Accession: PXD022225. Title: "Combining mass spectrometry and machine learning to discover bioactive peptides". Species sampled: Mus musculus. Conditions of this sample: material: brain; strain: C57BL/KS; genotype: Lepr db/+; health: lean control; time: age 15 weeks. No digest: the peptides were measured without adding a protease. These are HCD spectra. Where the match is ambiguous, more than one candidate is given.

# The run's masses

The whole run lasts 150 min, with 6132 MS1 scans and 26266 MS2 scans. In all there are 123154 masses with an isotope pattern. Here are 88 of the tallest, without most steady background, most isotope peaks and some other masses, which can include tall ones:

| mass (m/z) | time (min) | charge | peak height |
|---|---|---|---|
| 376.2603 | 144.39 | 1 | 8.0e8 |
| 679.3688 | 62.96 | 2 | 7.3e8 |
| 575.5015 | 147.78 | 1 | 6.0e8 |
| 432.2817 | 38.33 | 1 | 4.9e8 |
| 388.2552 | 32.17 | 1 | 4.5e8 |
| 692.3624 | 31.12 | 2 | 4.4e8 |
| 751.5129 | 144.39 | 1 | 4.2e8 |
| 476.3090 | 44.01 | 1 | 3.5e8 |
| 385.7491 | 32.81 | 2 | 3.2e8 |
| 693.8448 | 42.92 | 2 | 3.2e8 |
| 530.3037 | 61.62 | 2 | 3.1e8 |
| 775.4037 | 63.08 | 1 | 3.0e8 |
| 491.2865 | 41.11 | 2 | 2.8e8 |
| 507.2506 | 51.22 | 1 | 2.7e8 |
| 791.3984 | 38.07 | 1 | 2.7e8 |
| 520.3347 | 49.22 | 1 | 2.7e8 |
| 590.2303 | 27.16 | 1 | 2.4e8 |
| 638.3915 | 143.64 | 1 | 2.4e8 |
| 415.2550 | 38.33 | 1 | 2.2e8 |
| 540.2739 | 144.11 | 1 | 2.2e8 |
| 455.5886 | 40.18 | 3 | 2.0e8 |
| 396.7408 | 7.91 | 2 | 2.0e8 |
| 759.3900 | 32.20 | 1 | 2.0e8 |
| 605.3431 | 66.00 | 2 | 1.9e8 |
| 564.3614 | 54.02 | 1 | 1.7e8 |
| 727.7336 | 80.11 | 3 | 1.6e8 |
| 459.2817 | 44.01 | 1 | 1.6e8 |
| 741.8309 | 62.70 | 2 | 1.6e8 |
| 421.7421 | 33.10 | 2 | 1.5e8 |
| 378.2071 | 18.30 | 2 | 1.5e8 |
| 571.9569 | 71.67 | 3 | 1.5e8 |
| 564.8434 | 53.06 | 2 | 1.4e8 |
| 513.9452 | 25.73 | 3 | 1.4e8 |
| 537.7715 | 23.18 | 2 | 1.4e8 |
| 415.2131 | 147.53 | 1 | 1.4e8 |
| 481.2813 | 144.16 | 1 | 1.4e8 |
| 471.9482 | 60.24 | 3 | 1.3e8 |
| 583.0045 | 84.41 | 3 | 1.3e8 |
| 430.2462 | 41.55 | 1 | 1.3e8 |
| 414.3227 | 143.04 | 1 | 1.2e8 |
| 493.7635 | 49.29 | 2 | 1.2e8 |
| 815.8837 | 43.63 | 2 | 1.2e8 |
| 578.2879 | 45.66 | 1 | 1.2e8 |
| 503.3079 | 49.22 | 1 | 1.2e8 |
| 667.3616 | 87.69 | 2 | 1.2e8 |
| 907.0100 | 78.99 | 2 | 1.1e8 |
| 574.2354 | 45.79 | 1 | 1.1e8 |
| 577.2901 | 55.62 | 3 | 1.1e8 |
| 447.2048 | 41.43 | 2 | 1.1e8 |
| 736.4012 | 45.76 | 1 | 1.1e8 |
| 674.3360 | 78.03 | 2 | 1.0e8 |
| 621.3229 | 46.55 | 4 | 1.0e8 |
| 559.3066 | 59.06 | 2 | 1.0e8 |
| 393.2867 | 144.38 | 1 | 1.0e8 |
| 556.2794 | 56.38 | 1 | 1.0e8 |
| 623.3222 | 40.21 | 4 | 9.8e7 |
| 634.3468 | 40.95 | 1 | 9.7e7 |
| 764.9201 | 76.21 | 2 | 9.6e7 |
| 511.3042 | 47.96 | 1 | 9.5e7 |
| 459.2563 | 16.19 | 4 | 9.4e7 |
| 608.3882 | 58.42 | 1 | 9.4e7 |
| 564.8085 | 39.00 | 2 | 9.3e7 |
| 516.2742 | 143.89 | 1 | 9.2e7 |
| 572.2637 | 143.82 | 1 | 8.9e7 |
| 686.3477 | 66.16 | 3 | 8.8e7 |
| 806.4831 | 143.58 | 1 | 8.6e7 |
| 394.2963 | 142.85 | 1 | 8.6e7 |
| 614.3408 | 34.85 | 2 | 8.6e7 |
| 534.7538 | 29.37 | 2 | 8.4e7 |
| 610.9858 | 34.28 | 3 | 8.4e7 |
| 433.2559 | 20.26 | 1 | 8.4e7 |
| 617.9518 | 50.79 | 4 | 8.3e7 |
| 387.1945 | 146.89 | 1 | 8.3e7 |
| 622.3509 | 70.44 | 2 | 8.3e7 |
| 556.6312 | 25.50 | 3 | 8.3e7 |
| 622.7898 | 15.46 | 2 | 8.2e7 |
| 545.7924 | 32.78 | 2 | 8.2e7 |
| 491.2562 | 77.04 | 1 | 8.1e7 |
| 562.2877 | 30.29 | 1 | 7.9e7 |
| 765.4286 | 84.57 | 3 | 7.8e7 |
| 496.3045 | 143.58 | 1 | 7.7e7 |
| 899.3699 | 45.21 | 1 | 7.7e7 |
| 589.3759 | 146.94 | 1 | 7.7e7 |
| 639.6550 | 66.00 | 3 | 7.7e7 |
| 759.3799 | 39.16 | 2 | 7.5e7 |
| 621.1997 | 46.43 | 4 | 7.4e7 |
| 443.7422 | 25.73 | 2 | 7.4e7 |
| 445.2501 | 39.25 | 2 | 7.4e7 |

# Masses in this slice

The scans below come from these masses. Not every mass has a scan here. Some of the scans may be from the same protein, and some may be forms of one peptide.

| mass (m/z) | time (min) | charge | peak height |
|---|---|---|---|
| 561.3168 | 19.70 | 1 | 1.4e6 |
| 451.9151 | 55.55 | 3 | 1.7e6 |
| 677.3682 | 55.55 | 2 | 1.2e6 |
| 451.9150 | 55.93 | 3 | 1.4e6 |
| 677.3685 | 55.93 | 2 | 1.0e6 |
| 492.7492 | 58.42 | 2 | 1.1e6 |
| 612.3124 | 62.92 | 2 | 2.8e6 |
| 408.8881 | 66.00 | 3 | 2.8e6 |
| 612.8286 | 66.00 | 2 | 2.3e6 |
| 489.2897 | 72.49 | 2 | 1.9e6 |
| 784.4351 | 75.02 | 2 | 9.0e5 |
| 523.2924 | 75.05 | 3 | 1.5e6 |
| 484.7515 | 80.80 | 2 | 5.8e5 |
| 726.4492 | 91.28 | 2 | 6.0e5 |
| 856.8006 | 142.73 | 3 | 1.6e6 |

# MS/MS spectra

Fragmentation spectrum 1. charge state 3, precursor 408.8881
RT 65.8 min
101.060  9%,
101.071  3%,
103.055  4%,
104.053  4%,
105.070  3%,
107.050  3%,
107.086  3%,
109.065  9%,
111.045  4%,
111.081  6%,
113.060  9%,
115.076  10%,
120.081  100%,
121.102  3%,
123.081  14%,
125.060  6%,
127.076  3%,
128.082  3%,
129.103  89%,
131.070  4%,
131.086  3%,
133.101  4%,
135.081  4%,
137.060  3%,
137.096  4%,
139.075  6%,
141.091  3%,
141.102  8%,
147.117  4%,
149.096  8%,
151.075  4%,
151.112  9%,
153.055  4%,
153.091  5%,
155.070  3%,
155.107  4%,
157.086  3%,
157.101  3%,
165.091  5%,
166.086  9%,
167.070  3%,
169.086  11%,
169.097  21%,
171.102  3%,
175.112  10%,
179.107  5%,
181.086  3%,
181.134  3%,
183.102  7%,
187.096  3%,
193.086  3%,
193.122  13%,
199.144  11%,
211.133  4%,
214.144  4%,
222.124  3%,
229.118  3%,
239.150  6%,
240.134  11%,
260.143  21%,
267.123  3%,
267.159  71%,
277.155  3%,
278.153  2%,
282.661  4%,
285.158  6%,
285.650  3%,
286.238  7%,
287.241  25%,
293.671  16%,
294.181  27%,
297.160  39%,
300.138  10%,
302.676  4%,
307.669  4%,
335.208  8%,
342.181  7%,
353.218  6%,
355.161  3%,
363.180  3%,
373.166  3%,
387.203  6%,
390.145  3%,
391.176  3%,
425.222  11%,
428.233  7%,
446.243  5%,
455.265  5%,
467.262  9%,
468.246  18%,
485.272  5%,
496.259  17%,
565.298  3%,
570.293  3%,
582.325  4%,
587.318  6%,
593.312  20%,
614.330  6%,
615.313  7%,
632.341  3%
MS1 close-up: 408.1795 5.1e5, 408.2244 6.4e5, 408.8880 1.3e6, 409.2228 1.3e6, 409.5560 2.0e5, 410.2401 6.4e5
What each peak is: 101.071 is a1, 104.053 is M immonium, 120.081 is F immonium, 166.086 is y1, 239.150 is b2-H2O, 240.134 is b2-NH3, 277.155 is y2-NH3, 294.181 is y2, 297.160 is y5²⁺, 300.138 is int(PAM), 307.669 is b5-H2O²⁺, 353.218 is b3-NH3, 425.222 is y3, 428.233 is int(PAMK), 467.262 is b4-H2O, 468.246 is b4-NH3, 485.272 is b4, 496.259 is y4, 593.312 is y5, 614.330 is b5-H2O, 615.313 is b5-NH3, 632.341 is b5
Candidate sequences:
1. QKLDFPAMKF, probability 0.99

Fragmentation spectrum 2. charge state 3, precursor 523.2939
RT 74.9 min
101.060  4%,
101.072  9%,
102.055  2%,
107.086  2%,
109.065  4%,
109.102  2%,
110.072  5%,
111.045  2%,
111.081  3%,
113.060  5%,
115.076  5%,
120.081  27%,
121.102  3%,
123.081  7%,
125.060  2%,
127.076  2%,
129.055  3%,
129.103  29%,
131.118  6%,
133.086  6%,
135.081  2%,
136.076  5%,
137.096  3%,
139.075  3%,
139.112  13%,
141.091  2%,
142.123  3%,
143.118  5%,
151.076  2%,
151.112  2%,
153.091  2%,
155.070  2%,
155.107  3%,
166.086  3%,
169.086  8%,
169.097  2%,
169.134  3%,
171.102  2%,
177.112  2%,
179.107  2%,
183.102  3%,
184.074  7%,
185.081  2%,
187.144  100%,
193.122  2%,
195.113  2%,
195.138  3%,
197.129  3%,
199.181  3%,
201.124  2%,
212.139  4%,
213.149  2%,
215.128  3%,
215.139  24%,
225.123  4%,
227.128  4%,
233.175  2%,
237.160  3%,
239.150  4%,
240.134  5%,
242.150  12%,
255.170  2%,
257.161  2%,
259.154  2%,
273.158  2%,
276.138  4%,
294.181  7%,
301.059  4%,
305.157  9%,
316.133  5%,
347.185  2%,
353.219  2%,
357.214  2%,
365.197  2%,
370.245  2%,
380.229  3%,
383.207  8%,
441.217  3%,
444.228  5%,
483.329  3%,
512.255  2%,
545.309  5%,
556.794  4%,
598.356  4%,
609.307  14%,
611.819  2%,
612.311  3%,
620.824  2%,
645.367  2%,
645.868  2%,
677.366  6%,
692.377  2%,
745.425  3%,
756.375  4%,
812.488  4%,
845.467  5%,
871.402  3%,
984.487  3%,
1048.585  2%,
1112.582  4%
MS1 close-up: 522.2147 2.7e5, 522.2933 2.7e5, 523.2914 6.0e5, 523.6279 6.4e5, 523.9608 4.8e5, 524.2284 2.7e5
What each peak is: 101.072 is Q immonium, 120.081 is F immonium, 166.086 is y1, 169.097 is int(PA), 187.144 is a2, 197.129 is b2-H2O, 215.139 is b2, 242.150 is int(LQ), 257.161 is int(QK), 273.158 is y5-CH4SO²⁺, 276.138 is int(M[+15.9949]K), 294.181 is y2, 305.157 is y5²⁺, 316.133 is int(PAM[+15.9949]), 357.214 is int(KLD), 370.245 is int(LQK), 441.217 is y3, 444.228 is int(PAM[+15.9949]K), 483.329 is int(LLQK), 512.255 is y4, 545.309 is y5-CH4SO, 556.794 is y9²⁺, 609.307 is y5, 611.819 is y10-H2O²⁺, 612.311 is y10-NH3²⁺, 620.824 is y10²⁺, 645.367 is y11-CH4SO²⁺, 645.868 is y11-CH4SO²⁺ isotope, 677.366 is y11²⁺, 692.377 is y6-CH4SO, 756.375 is y6, 812.488 is b7, 871.402 is y7, 984.487 is y8, 1048.585 is y9-CH4SO, 1112.582 is y9
Candidate sequences:
1. TLLQKLDFPAM[+15.9949]KF, probability 0.99

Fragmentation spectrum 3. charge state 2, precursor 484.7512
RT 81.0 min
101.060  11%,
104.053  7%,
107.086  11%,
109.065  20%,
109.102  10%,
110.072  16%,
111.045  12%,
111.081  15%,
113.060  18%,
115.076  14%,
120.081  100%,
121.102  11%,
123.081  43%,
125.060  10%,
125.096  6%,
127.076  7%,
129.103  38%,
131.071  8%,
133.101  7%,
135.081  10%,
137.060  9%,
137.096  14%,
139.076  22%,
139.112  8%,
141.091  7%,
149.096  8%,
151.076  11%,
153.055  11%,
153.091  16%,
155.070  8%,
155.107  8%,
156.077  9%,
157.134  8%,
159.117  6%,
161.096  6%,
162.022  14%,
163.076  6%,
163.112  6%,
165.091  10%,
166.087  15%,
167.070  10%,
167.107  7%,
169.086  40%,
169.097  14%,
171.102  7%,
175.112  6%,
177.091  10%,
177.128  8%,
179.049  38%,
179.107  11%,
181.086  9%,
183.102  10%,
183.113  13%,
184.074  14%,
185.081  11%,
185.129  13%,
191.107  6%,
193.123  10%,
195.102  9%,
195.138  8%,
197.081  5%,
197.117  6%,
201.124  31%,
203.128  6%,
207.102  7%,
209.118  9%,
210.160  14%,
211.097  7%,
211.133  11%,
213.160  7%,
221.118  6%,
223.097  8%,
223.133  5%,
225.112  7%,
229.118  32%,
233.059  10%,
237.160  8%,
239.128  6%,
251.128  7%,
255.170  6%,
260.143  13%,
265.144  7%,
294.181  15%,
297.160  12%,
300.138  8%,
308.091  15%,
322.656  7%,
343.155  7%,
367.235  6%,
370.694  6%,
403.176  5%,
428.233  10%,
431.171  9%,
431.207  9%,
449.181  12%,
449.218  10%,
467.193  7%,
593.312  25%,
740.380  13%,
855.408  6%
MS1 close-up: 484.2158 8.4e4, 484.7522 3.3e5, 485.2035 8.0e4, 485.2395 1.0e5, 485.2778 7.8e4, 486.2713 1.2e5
Compared with scan 1, this peptide measures about 256.15 Da lighter. Recurring here: scan 1's y1, y2, y5 and y5²⁺. Moved by the same mass: that scan's b4 to 229.118 (b2 here).
What each peak is: 104.053 is M immonium, 120.081 is F immonium, 166.087 is y1, 201.124 is a2, 229.118 is b2, 294.181 is y2, 297.160 is y5²⁺, 300.138 is int(PAM), 370.694 is y6²⁺, 428.233 is int(PAMK), 593.312 is y5, 740.380 is y6, 855.408 is y7
Candidate sequences:
1. LDFPAMKF, probability 0.98

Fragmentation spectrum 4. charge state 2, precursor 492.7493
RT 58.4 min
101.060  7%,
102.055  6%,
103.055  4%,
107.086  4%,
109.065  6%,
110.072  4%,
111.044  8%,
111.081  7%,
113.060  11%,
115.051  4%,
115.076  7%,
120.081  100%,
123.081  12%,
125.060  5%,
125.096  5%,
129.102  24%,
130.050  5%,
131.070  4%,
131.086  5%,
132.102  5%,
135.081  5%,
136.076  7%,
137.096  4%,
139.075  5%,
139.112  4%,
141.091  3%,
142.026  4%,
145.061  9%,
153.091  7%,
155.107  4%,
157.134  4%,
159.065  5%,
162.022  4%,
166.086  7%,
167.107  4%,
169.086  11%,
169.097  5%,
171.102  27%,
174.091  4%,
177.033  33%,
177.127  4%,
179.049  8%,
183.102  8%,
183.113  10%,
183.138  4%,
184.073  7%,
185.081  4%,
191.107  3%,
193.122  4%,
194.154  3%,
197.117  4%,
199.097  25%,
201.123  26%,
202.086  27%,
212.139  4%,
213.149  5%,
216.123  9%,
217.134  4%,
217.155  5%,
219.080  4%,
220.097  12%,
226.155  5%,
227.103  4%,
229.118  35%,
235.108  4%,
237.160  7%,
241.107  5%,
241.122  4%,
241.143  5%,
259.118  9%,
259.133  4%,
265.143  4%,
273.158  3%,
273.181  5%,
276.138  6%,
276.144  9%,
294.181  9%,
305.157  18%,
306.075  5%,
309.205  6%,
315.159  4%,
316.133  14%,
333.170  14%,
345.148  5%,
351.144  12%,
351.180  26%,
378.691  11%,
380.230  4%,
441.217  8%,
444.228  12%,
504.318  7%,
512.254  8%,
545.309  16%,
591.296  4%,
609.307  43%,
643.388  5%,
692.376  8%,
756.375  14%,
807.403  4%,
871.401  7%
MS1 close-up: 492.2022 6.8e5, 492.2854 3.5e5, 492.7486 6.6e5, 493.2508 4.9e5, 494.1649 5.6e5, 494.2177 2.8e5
Relative to scan 3, the neutral mass is about 16.00 Da heavier. Shared peaks include scan 3's b2, y1 and y2. Shifted by that mass, divided by the ion's charge: scan 3's y5 to 609.307, y5²⁺ to 305.157, y6 to 756.375, y6²⁺ to 378.691, y7 to 871.401.
What each peak is: 120.081 is F immonium, 166.086 is y1, 201.123 is a2, 229.118 is b2, 273.158 is y5-CH4SO²⁺, 294.181 is y2, 305.157 is y5²⁺, 316.133 is int(PAM[+15.9949]), 378.691 is y6²⁺, 441.217 is y3, 444.228 is int(PAM[+15.9949]K), 512.254 is y4, 545.309 is y5-CH4SO, 609.307 is y5, 692.376 is y6-CH4SO, 756.375 is y6, 807.403 is y7-CH4SO, 871.401 is y7
Candidate sequences:
1. LDFPAM[+15.9949]KF, probability 0.99

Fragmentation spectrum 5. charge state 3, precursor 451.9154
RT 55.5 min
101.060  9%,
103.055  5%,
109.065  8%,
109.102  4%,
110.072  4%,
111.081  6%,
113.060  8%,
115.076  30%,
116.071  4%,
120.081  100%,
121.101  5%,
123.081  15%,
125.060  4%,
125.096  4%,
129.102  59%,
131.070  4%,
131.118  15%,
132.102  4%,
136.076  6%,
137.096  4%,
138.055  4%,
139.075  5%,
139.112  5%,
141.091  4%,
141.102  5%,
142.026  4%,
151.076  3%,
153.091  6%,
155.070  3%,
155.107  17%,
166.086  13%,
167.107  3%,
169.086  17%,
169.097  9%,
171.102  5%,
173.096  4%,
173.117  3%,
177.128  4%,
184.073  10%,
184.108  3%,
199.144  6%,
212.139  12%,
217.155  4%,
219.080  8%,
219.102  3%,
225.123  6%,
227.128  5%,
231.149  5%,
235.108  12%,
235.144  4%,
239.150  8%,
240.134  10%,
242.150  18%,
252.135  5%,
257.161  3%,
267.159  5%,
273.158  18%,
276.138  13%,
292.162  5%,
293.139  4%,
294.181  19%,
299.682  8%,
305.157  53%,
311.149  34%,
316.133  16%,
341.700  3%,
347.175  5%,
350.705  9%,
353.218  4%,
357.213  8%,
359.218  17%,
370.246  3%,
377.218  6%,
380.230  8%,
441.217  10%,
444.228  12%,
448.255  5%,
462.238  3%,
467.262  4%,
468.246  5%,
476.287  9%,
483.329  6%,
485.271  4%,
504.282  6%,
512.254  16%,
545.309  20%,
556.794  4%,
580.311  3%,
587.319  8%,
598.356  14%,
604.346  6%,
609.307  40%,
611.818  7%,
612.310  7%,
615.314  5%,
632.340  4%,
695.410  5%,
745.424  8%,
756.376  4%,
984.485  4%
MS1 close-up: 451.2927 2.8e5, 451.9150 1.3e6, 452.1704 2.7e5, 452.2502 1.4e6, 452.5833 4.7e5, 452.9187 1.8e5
Compared with scan 2, the neutral mass is about 214.14 Da lighter. Shared peaks include that scan's y2, y3, y4, y5, y5²⁺, y6, y8 and y9²⁺. Moved by the same mass: that scan's b7 to 598.356 (b5 here).
What each peak is: 120.081 is F immonium, 166.086 is y1, 225.123 is b2-NH3, 242.150 is b2, 273.158 is y5-CH4SO²⁺, 294.181 is y2, 299.682 is b5²⁺, 305.157 is y5²⁺, 316.133 is int(PAM[+15.9949]), 347.175 is int(AM[+15.9949]K), 353.218 is b3-NH3, 357.213 is int(KLD), 370.246 is b3, 377.218 is y3-CH4SO, 441.217 is y3, 444.228 is int(PAM[+15.9949]K), 448.255 is b8-H2O²⁺, 483.329 is b4, 485.271 is int(QKLD), 504.282 is int(KLDF), 512.254 is y4, 545.309 is y5-CH4SO, 556.794 is y9²⁺, 598.356 is b5, 609.307 is y5, 611.818 is y10-H2O²⁺, 612.310 is y10-NH3²⁺, 745.424 is b6, 756.376 is y6, 984.485 is y8
Candidate sequences:
1. LQKLDFPAM[+15.9949]KF, probability 0.99

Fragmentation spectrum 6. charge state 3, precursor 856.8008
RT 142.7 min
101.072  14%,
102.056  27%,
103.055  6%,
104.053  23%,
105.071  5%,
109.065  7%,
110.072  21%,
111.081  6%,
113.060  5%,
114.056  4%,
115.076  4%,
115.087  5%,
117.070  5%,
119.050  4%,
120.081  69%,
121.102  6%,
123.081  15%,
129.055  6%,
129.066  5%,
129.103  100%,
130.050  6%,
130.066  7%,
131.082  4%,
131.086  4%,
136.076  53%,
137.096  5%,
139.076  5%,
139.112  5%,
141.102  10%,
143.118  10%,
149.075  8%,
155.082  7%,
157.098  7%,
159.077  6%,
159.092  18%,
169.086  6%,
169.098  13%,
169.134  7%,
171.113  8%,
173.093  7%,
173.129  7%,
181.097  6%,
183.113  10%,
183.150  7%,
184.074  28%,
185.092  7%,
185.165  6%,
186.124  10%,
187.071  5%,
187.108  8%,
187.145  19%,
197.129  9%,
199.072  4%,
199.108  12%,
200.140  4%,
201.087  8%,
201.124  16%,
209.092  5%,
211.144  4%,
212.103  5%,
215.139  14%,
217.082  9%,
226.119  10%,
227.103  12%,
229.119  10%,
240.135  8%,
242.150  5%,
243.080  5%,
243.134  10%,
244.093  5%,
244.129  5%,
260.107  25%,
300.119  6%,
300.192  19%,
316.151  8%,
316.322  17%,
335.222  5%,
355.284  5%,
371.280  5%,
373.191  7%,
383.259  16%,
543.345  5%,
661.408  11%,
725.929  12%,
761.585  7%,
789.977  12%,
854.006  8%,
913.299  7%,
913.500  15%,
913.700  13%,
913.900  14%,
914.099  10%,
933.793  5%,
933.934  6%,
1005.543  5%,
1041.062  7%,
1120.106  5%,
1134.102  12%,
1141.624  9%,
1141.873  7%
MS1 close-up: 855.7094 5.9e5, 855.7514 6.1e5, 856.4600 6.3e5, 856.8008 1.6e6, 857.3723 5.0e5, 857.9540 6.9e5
What each peak is: no assignments
Candidate sequences: none found

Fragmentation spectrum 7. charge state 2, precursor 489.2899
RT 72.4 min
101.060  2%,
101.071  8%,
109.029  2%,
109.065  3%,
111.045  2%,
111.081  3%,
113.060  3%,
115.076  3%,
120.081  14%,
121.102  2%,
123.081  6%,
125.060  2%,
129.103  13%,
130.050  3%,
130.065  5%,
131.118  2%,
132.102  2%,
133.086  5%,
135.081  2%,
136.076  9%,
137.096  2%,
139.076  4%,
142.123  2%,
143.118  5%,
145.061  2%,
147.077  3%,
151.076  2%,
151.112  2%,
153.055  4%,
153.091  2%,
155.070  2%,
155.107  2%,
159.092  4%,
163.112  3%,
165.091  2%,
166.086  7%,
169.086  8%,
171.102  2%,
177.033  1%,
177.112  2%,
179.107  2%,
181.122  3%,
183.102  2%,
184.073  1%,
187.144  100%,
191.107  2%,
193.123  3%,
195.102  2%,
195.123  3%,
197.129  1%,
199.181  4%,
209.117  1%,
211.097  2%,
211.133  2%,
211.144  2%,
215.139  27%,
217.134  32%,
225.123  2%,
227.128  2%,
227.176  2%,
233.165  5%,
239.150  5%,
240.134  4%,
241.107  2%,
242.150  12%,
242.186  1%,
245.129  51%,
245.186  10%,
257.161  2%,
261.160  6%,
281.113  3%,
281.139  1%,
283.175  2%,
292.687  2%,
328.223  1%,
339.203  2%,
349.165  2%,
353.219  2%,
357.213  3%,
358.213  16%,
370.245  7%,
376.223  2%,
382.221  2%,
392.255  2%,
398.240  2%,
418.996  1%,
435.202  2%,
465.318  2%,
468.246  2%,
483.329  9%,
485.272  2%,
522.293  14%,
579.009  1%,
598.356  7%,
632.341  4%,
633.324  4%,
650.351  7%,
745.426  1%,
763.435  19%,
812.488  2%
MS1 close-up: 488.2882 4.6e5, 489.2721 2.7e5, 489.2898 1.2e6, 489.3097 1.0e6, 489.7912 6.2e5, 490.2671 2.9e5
Relative to scan 2, this peptide measures about 590.29 Da lighter. Recurring here: that scan's b2, b7 and y1. Moved by the same mass, divided by the ion's charge: that scan's y7 to 281.113 (y2 here), y9 to 522.293 (y4 here), y11²⁺ to 382.221 (y6²⁺ here).
What each peak is: 101.071 is Q immonium, 120.081 is F immonium, 166.086 is y1, 187.144 is a2, 197.129 is b2-H2O, 215.139 is b2, 281.113 is y2, 328.223 is b3, 357.213 is int(KLD), 370.245 is int(LQK), 382.221 is y6²⁺, 483.329 is int(LLQK), 485.272 is int(QKLD), 522.293 is y4, 632.341 is y5-H2O, 633.324 is y5-NH3, 650.351 is y5, 745.426 is y6-H2O, 763.435 is y6, 812.488 is b7
Candidate sequences:
1. TLLQKLDF, probability 0.99

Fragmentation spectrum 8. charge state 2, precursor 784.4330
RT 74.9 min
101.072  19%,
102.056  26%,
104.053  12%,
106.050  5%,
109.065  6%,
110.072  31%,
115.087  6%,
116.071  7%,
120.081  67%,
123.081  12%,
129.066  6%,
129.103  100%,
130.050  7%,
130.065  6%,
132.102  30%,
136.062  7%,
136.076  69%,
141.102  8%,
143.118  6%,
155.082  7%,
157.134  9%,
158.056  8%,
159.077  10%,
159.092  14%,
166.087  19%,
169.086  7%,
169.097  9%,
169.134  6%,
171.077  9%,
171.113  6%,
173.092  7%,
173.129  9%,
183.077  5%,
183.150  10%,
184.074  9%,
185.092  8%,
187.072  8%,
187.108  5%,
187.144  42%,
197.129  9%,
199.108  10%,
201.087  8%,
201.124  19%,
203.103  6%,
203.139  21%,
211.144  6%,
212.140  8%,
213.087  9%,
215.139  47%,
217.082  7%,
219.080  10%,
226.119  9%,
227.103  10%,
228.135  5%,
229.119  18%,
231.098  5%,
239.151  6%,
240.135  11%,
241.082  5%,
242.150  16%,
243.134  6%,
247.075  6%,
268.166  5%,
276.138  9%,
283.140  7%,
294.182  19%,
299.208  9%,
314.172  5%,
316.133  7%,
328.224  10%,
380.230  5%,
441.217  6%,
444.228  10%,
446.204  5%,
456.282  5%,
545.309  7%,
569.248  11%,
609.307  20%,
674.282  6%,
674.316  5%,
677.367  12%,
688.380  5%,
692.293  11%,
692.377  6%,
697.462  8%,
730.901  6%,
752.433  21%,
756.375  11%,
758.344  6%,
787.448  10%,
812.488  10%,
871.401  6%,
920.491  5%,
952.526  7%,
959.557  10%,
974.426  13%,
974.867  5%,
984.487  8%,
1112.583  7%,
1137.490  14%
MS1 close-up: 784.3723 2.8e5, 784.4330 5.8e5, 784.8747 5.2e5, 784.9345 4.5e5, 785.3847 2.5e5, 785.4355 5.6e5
The same neutral mass as scan 2, at another charge and at about the same time. The peaks in common include scan 2's y2, y3, y5, y6, y7, y8, y9 and y11²⁺.
What each peak is: 101.072 is Q immonium, 104.053 is M immonium, 120.081 is F immonium, 166.087 is y1, 187.144 is a2, 197.129 is b2-H2O, 215.139 is b2, 294.182 is y2, 316.133 is int(PAM[+15.9949]), 328.224 is b3, 441.217 is y3, 444.228 is int(PAM[+15.9949]K), 456.282 is b4, 545.309 is y5-CH4SO, 609.307 is y5, 677.367 is y11²⁺, 692.377 is y6-CH4SO, 697.462 is b6, 752.433 is parent-CH4SO²⁺, 756.375 is y6, 812.488 is b7, 871.401 is y7, 920.491 is y8-CH4SO, 959.557 is b8, 984.487 is y8, 1112.583 is y9
Candidate sequences:
1. TLLQKLDFPAM[+15.9949]KF, probability 0.99

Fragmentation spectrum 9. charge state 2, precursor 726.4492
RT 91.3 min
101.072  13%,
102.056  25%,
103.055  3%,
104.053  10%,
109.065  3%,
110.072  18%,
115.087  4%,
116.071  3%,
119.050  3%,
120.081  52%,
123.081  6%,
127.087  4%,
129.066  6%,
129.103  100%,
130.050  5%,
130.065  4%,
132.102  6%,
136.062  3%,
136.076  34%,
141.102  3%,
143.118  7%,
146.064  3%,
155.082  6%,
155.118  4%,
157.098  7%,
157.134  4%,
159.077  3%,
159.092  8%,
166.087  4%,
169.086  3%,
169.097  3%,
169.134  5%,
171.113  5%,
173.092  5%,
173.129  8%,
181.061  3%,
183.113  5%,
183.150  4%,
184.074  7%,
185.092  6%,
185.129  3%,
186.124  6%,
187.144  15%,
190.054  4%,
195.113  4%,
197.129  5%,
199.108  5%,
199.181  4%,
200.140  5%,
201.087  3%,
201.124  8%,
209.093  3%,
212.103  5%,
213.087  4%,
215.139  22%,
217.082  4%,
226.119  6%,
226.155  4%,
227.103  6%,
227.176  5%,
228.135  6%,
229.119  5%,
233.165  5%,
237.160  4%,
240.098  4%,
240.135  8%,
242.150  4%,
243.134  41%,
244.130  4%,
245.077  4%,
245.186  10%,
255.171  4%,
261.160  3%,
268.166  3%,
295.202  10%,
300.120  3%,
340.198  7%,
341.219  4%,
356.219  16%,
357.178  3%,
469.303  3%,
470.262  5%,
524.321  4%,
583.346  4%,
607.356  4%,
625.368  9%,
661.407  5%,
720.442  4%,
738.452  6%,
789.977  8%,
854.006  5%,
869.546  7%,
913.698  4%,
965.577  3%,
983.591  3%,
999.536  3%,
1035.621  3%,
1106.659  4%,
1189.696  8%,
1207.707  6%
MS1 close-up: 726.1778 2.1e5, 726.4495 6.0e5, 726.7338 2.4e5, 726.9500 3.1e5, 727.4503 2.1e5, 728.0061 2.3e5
What each peak is: 102.056 is E immonium, 132.102 is y1, 215.139 is a2, 227.176 is y2-H2O, 243.134 is b2, 245.186 is y2, 356.219 is b3, 469.303 is b4, 583.346 is b5, 869.546 is y8, 965.577 is y9-H2O, 983.591 is y9, 1035.621 is b9, 1106.659 is b10, 1189.696 is b11-H2O, 1207.707 is b11
Candidate sequences:
1. IEILNPNKIATII, probability 0.99

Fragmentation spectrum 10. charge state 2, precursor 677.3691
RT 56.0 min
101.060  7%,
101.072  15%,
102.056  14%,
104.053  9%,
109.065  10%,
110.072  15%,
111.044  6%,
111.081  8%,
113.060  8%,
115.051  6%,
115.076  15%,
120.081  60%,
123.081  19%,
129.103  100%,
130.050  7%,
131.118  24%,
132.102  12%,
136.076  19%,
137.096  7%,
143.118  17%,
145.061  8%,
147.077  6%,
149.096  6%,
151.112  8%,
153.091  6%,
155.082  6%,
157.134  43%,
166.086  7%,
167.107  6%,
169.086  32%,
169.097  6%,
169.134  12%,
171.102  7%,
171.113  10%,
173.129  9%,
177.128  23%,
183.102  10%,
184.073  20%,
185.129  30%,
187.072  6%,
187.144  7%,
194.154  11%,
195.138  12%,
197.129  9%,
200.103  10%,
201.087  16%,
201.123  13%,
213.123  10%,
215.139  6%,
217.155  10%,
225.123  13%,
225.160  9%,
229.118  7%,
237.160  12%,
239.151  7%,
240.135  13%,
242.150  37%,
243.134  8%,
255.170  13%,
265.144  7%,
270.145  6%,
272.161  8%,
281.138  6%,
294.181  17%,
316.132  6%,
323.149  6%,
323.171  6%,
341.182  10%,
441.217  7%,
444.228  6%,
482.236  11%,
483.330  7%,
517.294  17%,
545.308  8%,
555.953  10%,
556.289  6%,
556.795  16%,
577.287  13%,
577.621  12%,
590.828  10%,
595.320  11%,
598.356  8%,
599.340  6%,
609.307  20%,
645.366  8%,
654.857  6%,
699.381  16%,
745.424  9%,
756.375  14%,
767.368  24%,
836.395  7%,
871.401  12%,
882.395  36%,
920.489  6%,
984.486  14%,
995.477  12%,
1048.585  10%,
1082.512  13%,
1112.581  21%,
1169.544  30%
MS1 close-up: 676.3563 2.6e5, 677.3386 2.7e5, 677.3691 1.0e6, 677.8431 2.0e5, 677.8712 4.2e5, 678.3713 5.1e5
The same neutral mass as scan 5, in a different charge state and at about the same time. The peaks in common include scan 5's b6, y1, y2, y3, y5, y6, y8 and y9²⁺.
What each peak is: 101.072 is Q immonium, 104.053 is M immonium, 120.081 is F immonium, 166.086 is y1, 225.123 is b2-NH3, 242.150 is b2, 294.181 is y2, 316.132 is int(PAM[+15.9949]), 441.217 is y3, 444.228 is int(PAM[+15.9949]K), 483.330 is b4, 545.308 is y5-CH4SO, 556.795 is y9²⁺, 598.356 is b5, 609.307 is y5, 645.366 is parent-CH4SO²⁺, 745.424 is b6, 756.375 is y6, 871.401 is y7, 920.489 is y8-CH4SO, 984.486 is y8, 1048.585 is y9-CH4SO, 1112.581 is y9
Candidate sequences:
1. LQKLDFPAM[+15.9949]KF, probability 0.99

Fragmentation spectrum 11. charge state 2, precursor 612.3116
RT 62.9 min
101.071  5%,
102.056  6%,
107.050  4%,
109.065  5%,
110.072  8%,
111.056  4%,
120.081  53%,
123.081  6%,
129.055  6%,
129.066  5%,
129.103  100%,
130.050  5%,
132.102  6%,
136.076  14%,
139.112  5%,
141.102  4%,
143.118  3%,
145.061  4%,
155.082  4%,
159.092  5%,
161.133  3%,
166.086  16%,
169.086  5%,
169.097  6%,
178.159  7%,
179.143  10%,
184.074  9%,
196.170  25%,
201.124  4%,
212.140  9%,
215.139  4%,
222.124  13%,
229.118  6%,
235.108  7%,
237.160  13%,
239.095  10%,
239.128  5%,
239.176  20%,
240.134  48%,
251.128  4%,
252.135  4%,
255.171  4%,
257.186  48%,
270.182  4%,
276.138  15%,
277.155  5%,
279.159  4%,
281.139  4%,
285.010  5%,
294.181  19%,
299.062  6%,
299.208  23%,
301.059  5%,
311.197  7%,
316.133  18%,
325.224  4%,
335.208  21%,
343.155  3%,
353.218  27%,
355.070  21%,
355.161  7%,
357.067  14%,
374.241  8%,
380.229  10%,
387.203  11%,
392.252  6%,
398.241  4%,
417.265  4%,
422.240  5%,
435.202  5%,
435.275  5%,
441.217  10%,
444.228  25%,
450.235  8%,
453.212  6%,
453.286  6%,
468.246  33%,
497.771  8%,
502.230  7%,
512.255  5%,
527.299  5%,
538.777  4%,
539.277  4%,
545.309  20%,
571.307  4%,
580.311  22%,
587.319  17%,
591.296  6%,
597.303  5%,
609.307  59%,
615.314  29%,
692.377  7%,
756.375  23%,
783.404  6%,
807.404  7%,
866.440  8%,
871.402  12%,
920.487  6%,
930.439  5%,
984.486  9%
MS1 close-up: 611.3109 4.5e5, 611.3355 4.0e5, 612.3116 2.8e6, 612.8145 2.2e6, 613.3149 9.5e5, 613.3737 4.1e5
Compared with scan 10, this peptide measures about 130.12 Da lighter. The peaks in common include that scan's y1, y2, y3, y5, y6, y7 and y8. Shifted by that mass: that scan's b4 to 353.218 (b3 here), b5 to 468.246 (b4 here), b6 to 615.314 (b5 here).
What each peak is: 101.071 is Q immonium, 120.081 is F immonium, 166.086 is y1, 212.140 is a2, 222.124 is b2-H2O, 240.134 is b2, 277.155 is y2-NH3, 294.181 is y2, 316.133 is int(PAM[+15.9949]), 325.224 is a3, 335.208 is b3-H2O, 353.218 is b3, 441.217 is y3, 444.228 is int(PAM[+15.9949]K), 450.235 is b4-H2O, 468.246 is b4, 512.255 is y4, 545.309 is y5-CH4SO, 580.311 is parent-CH4SO²⁺, 587.319 is a5, 597.303 is b5-H2O, 609.307 is y5, 615.314 is b5, 692.377 is y6-CH4SO, 756.375 is y6, 783.404 is b7, 807.404 is y7-CH4SO, 866.440 is b8-CH4SO, 871.402 is y7, 920.487 is y8-CH4SO, 930.439 is b8, 984.486 is y8
Candidate sequences:
1. [-17.0265]-QKLDFPAM[+15.9949]KF, probability 0.99

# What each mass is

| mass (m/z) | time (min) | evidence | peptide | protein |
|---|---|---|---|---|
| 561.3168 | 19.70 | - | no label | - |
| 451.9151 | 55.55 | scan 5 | LQKLDFPAM[+15.9949]KF | Glo1 |
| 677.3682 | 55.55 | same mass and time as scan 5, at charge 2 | LQKLDFPAM[+15.9949]KF | Glo1 |
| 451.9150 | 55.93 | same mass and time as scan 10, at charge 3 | LQKLDFPAM[+15.9949]KF | Glo1 |
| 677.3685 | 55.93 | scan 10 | LQKLDFPAM[+15.9949]KF | Glo1 |
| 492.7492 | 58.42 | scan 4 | LDFPAM[+15.9949]KF | Glo1 |
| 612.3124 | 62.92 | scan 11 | [-17.0265]-QKLDFPAM[+15.9949]KF | Glo1 |
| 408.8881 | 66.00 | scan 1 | QKLDFPAMKF | Glo1 |
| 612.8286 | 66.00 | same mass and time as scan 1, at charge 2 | QKLDFPAMKF | Glo1 |
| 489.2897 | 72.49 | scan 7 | TLLQKLDF | Glo1 |
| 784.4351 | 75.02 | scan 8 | TLLQKLDFPAM[+15.9949]KF | Glo1 |
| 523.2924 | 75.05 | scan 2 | TLLQKLDFPAM[+15.9949]KF | Glo1 |
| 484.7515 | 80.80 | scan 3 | LDFPAMKF | Glo1 |
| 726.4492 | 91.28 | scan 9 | IEILNPNKIATII | Glo1 |
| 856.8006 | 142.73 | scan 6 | no label | - |

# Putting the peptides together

- Scans 1, 2, 3, 4, 5, 7, 8, 9, 10 and 11: 6 peptides of Lactoylglutathione lyase (Glo1, Q9CPU0). These scans cover residues 56-68 and 172-184 of its 184 residues.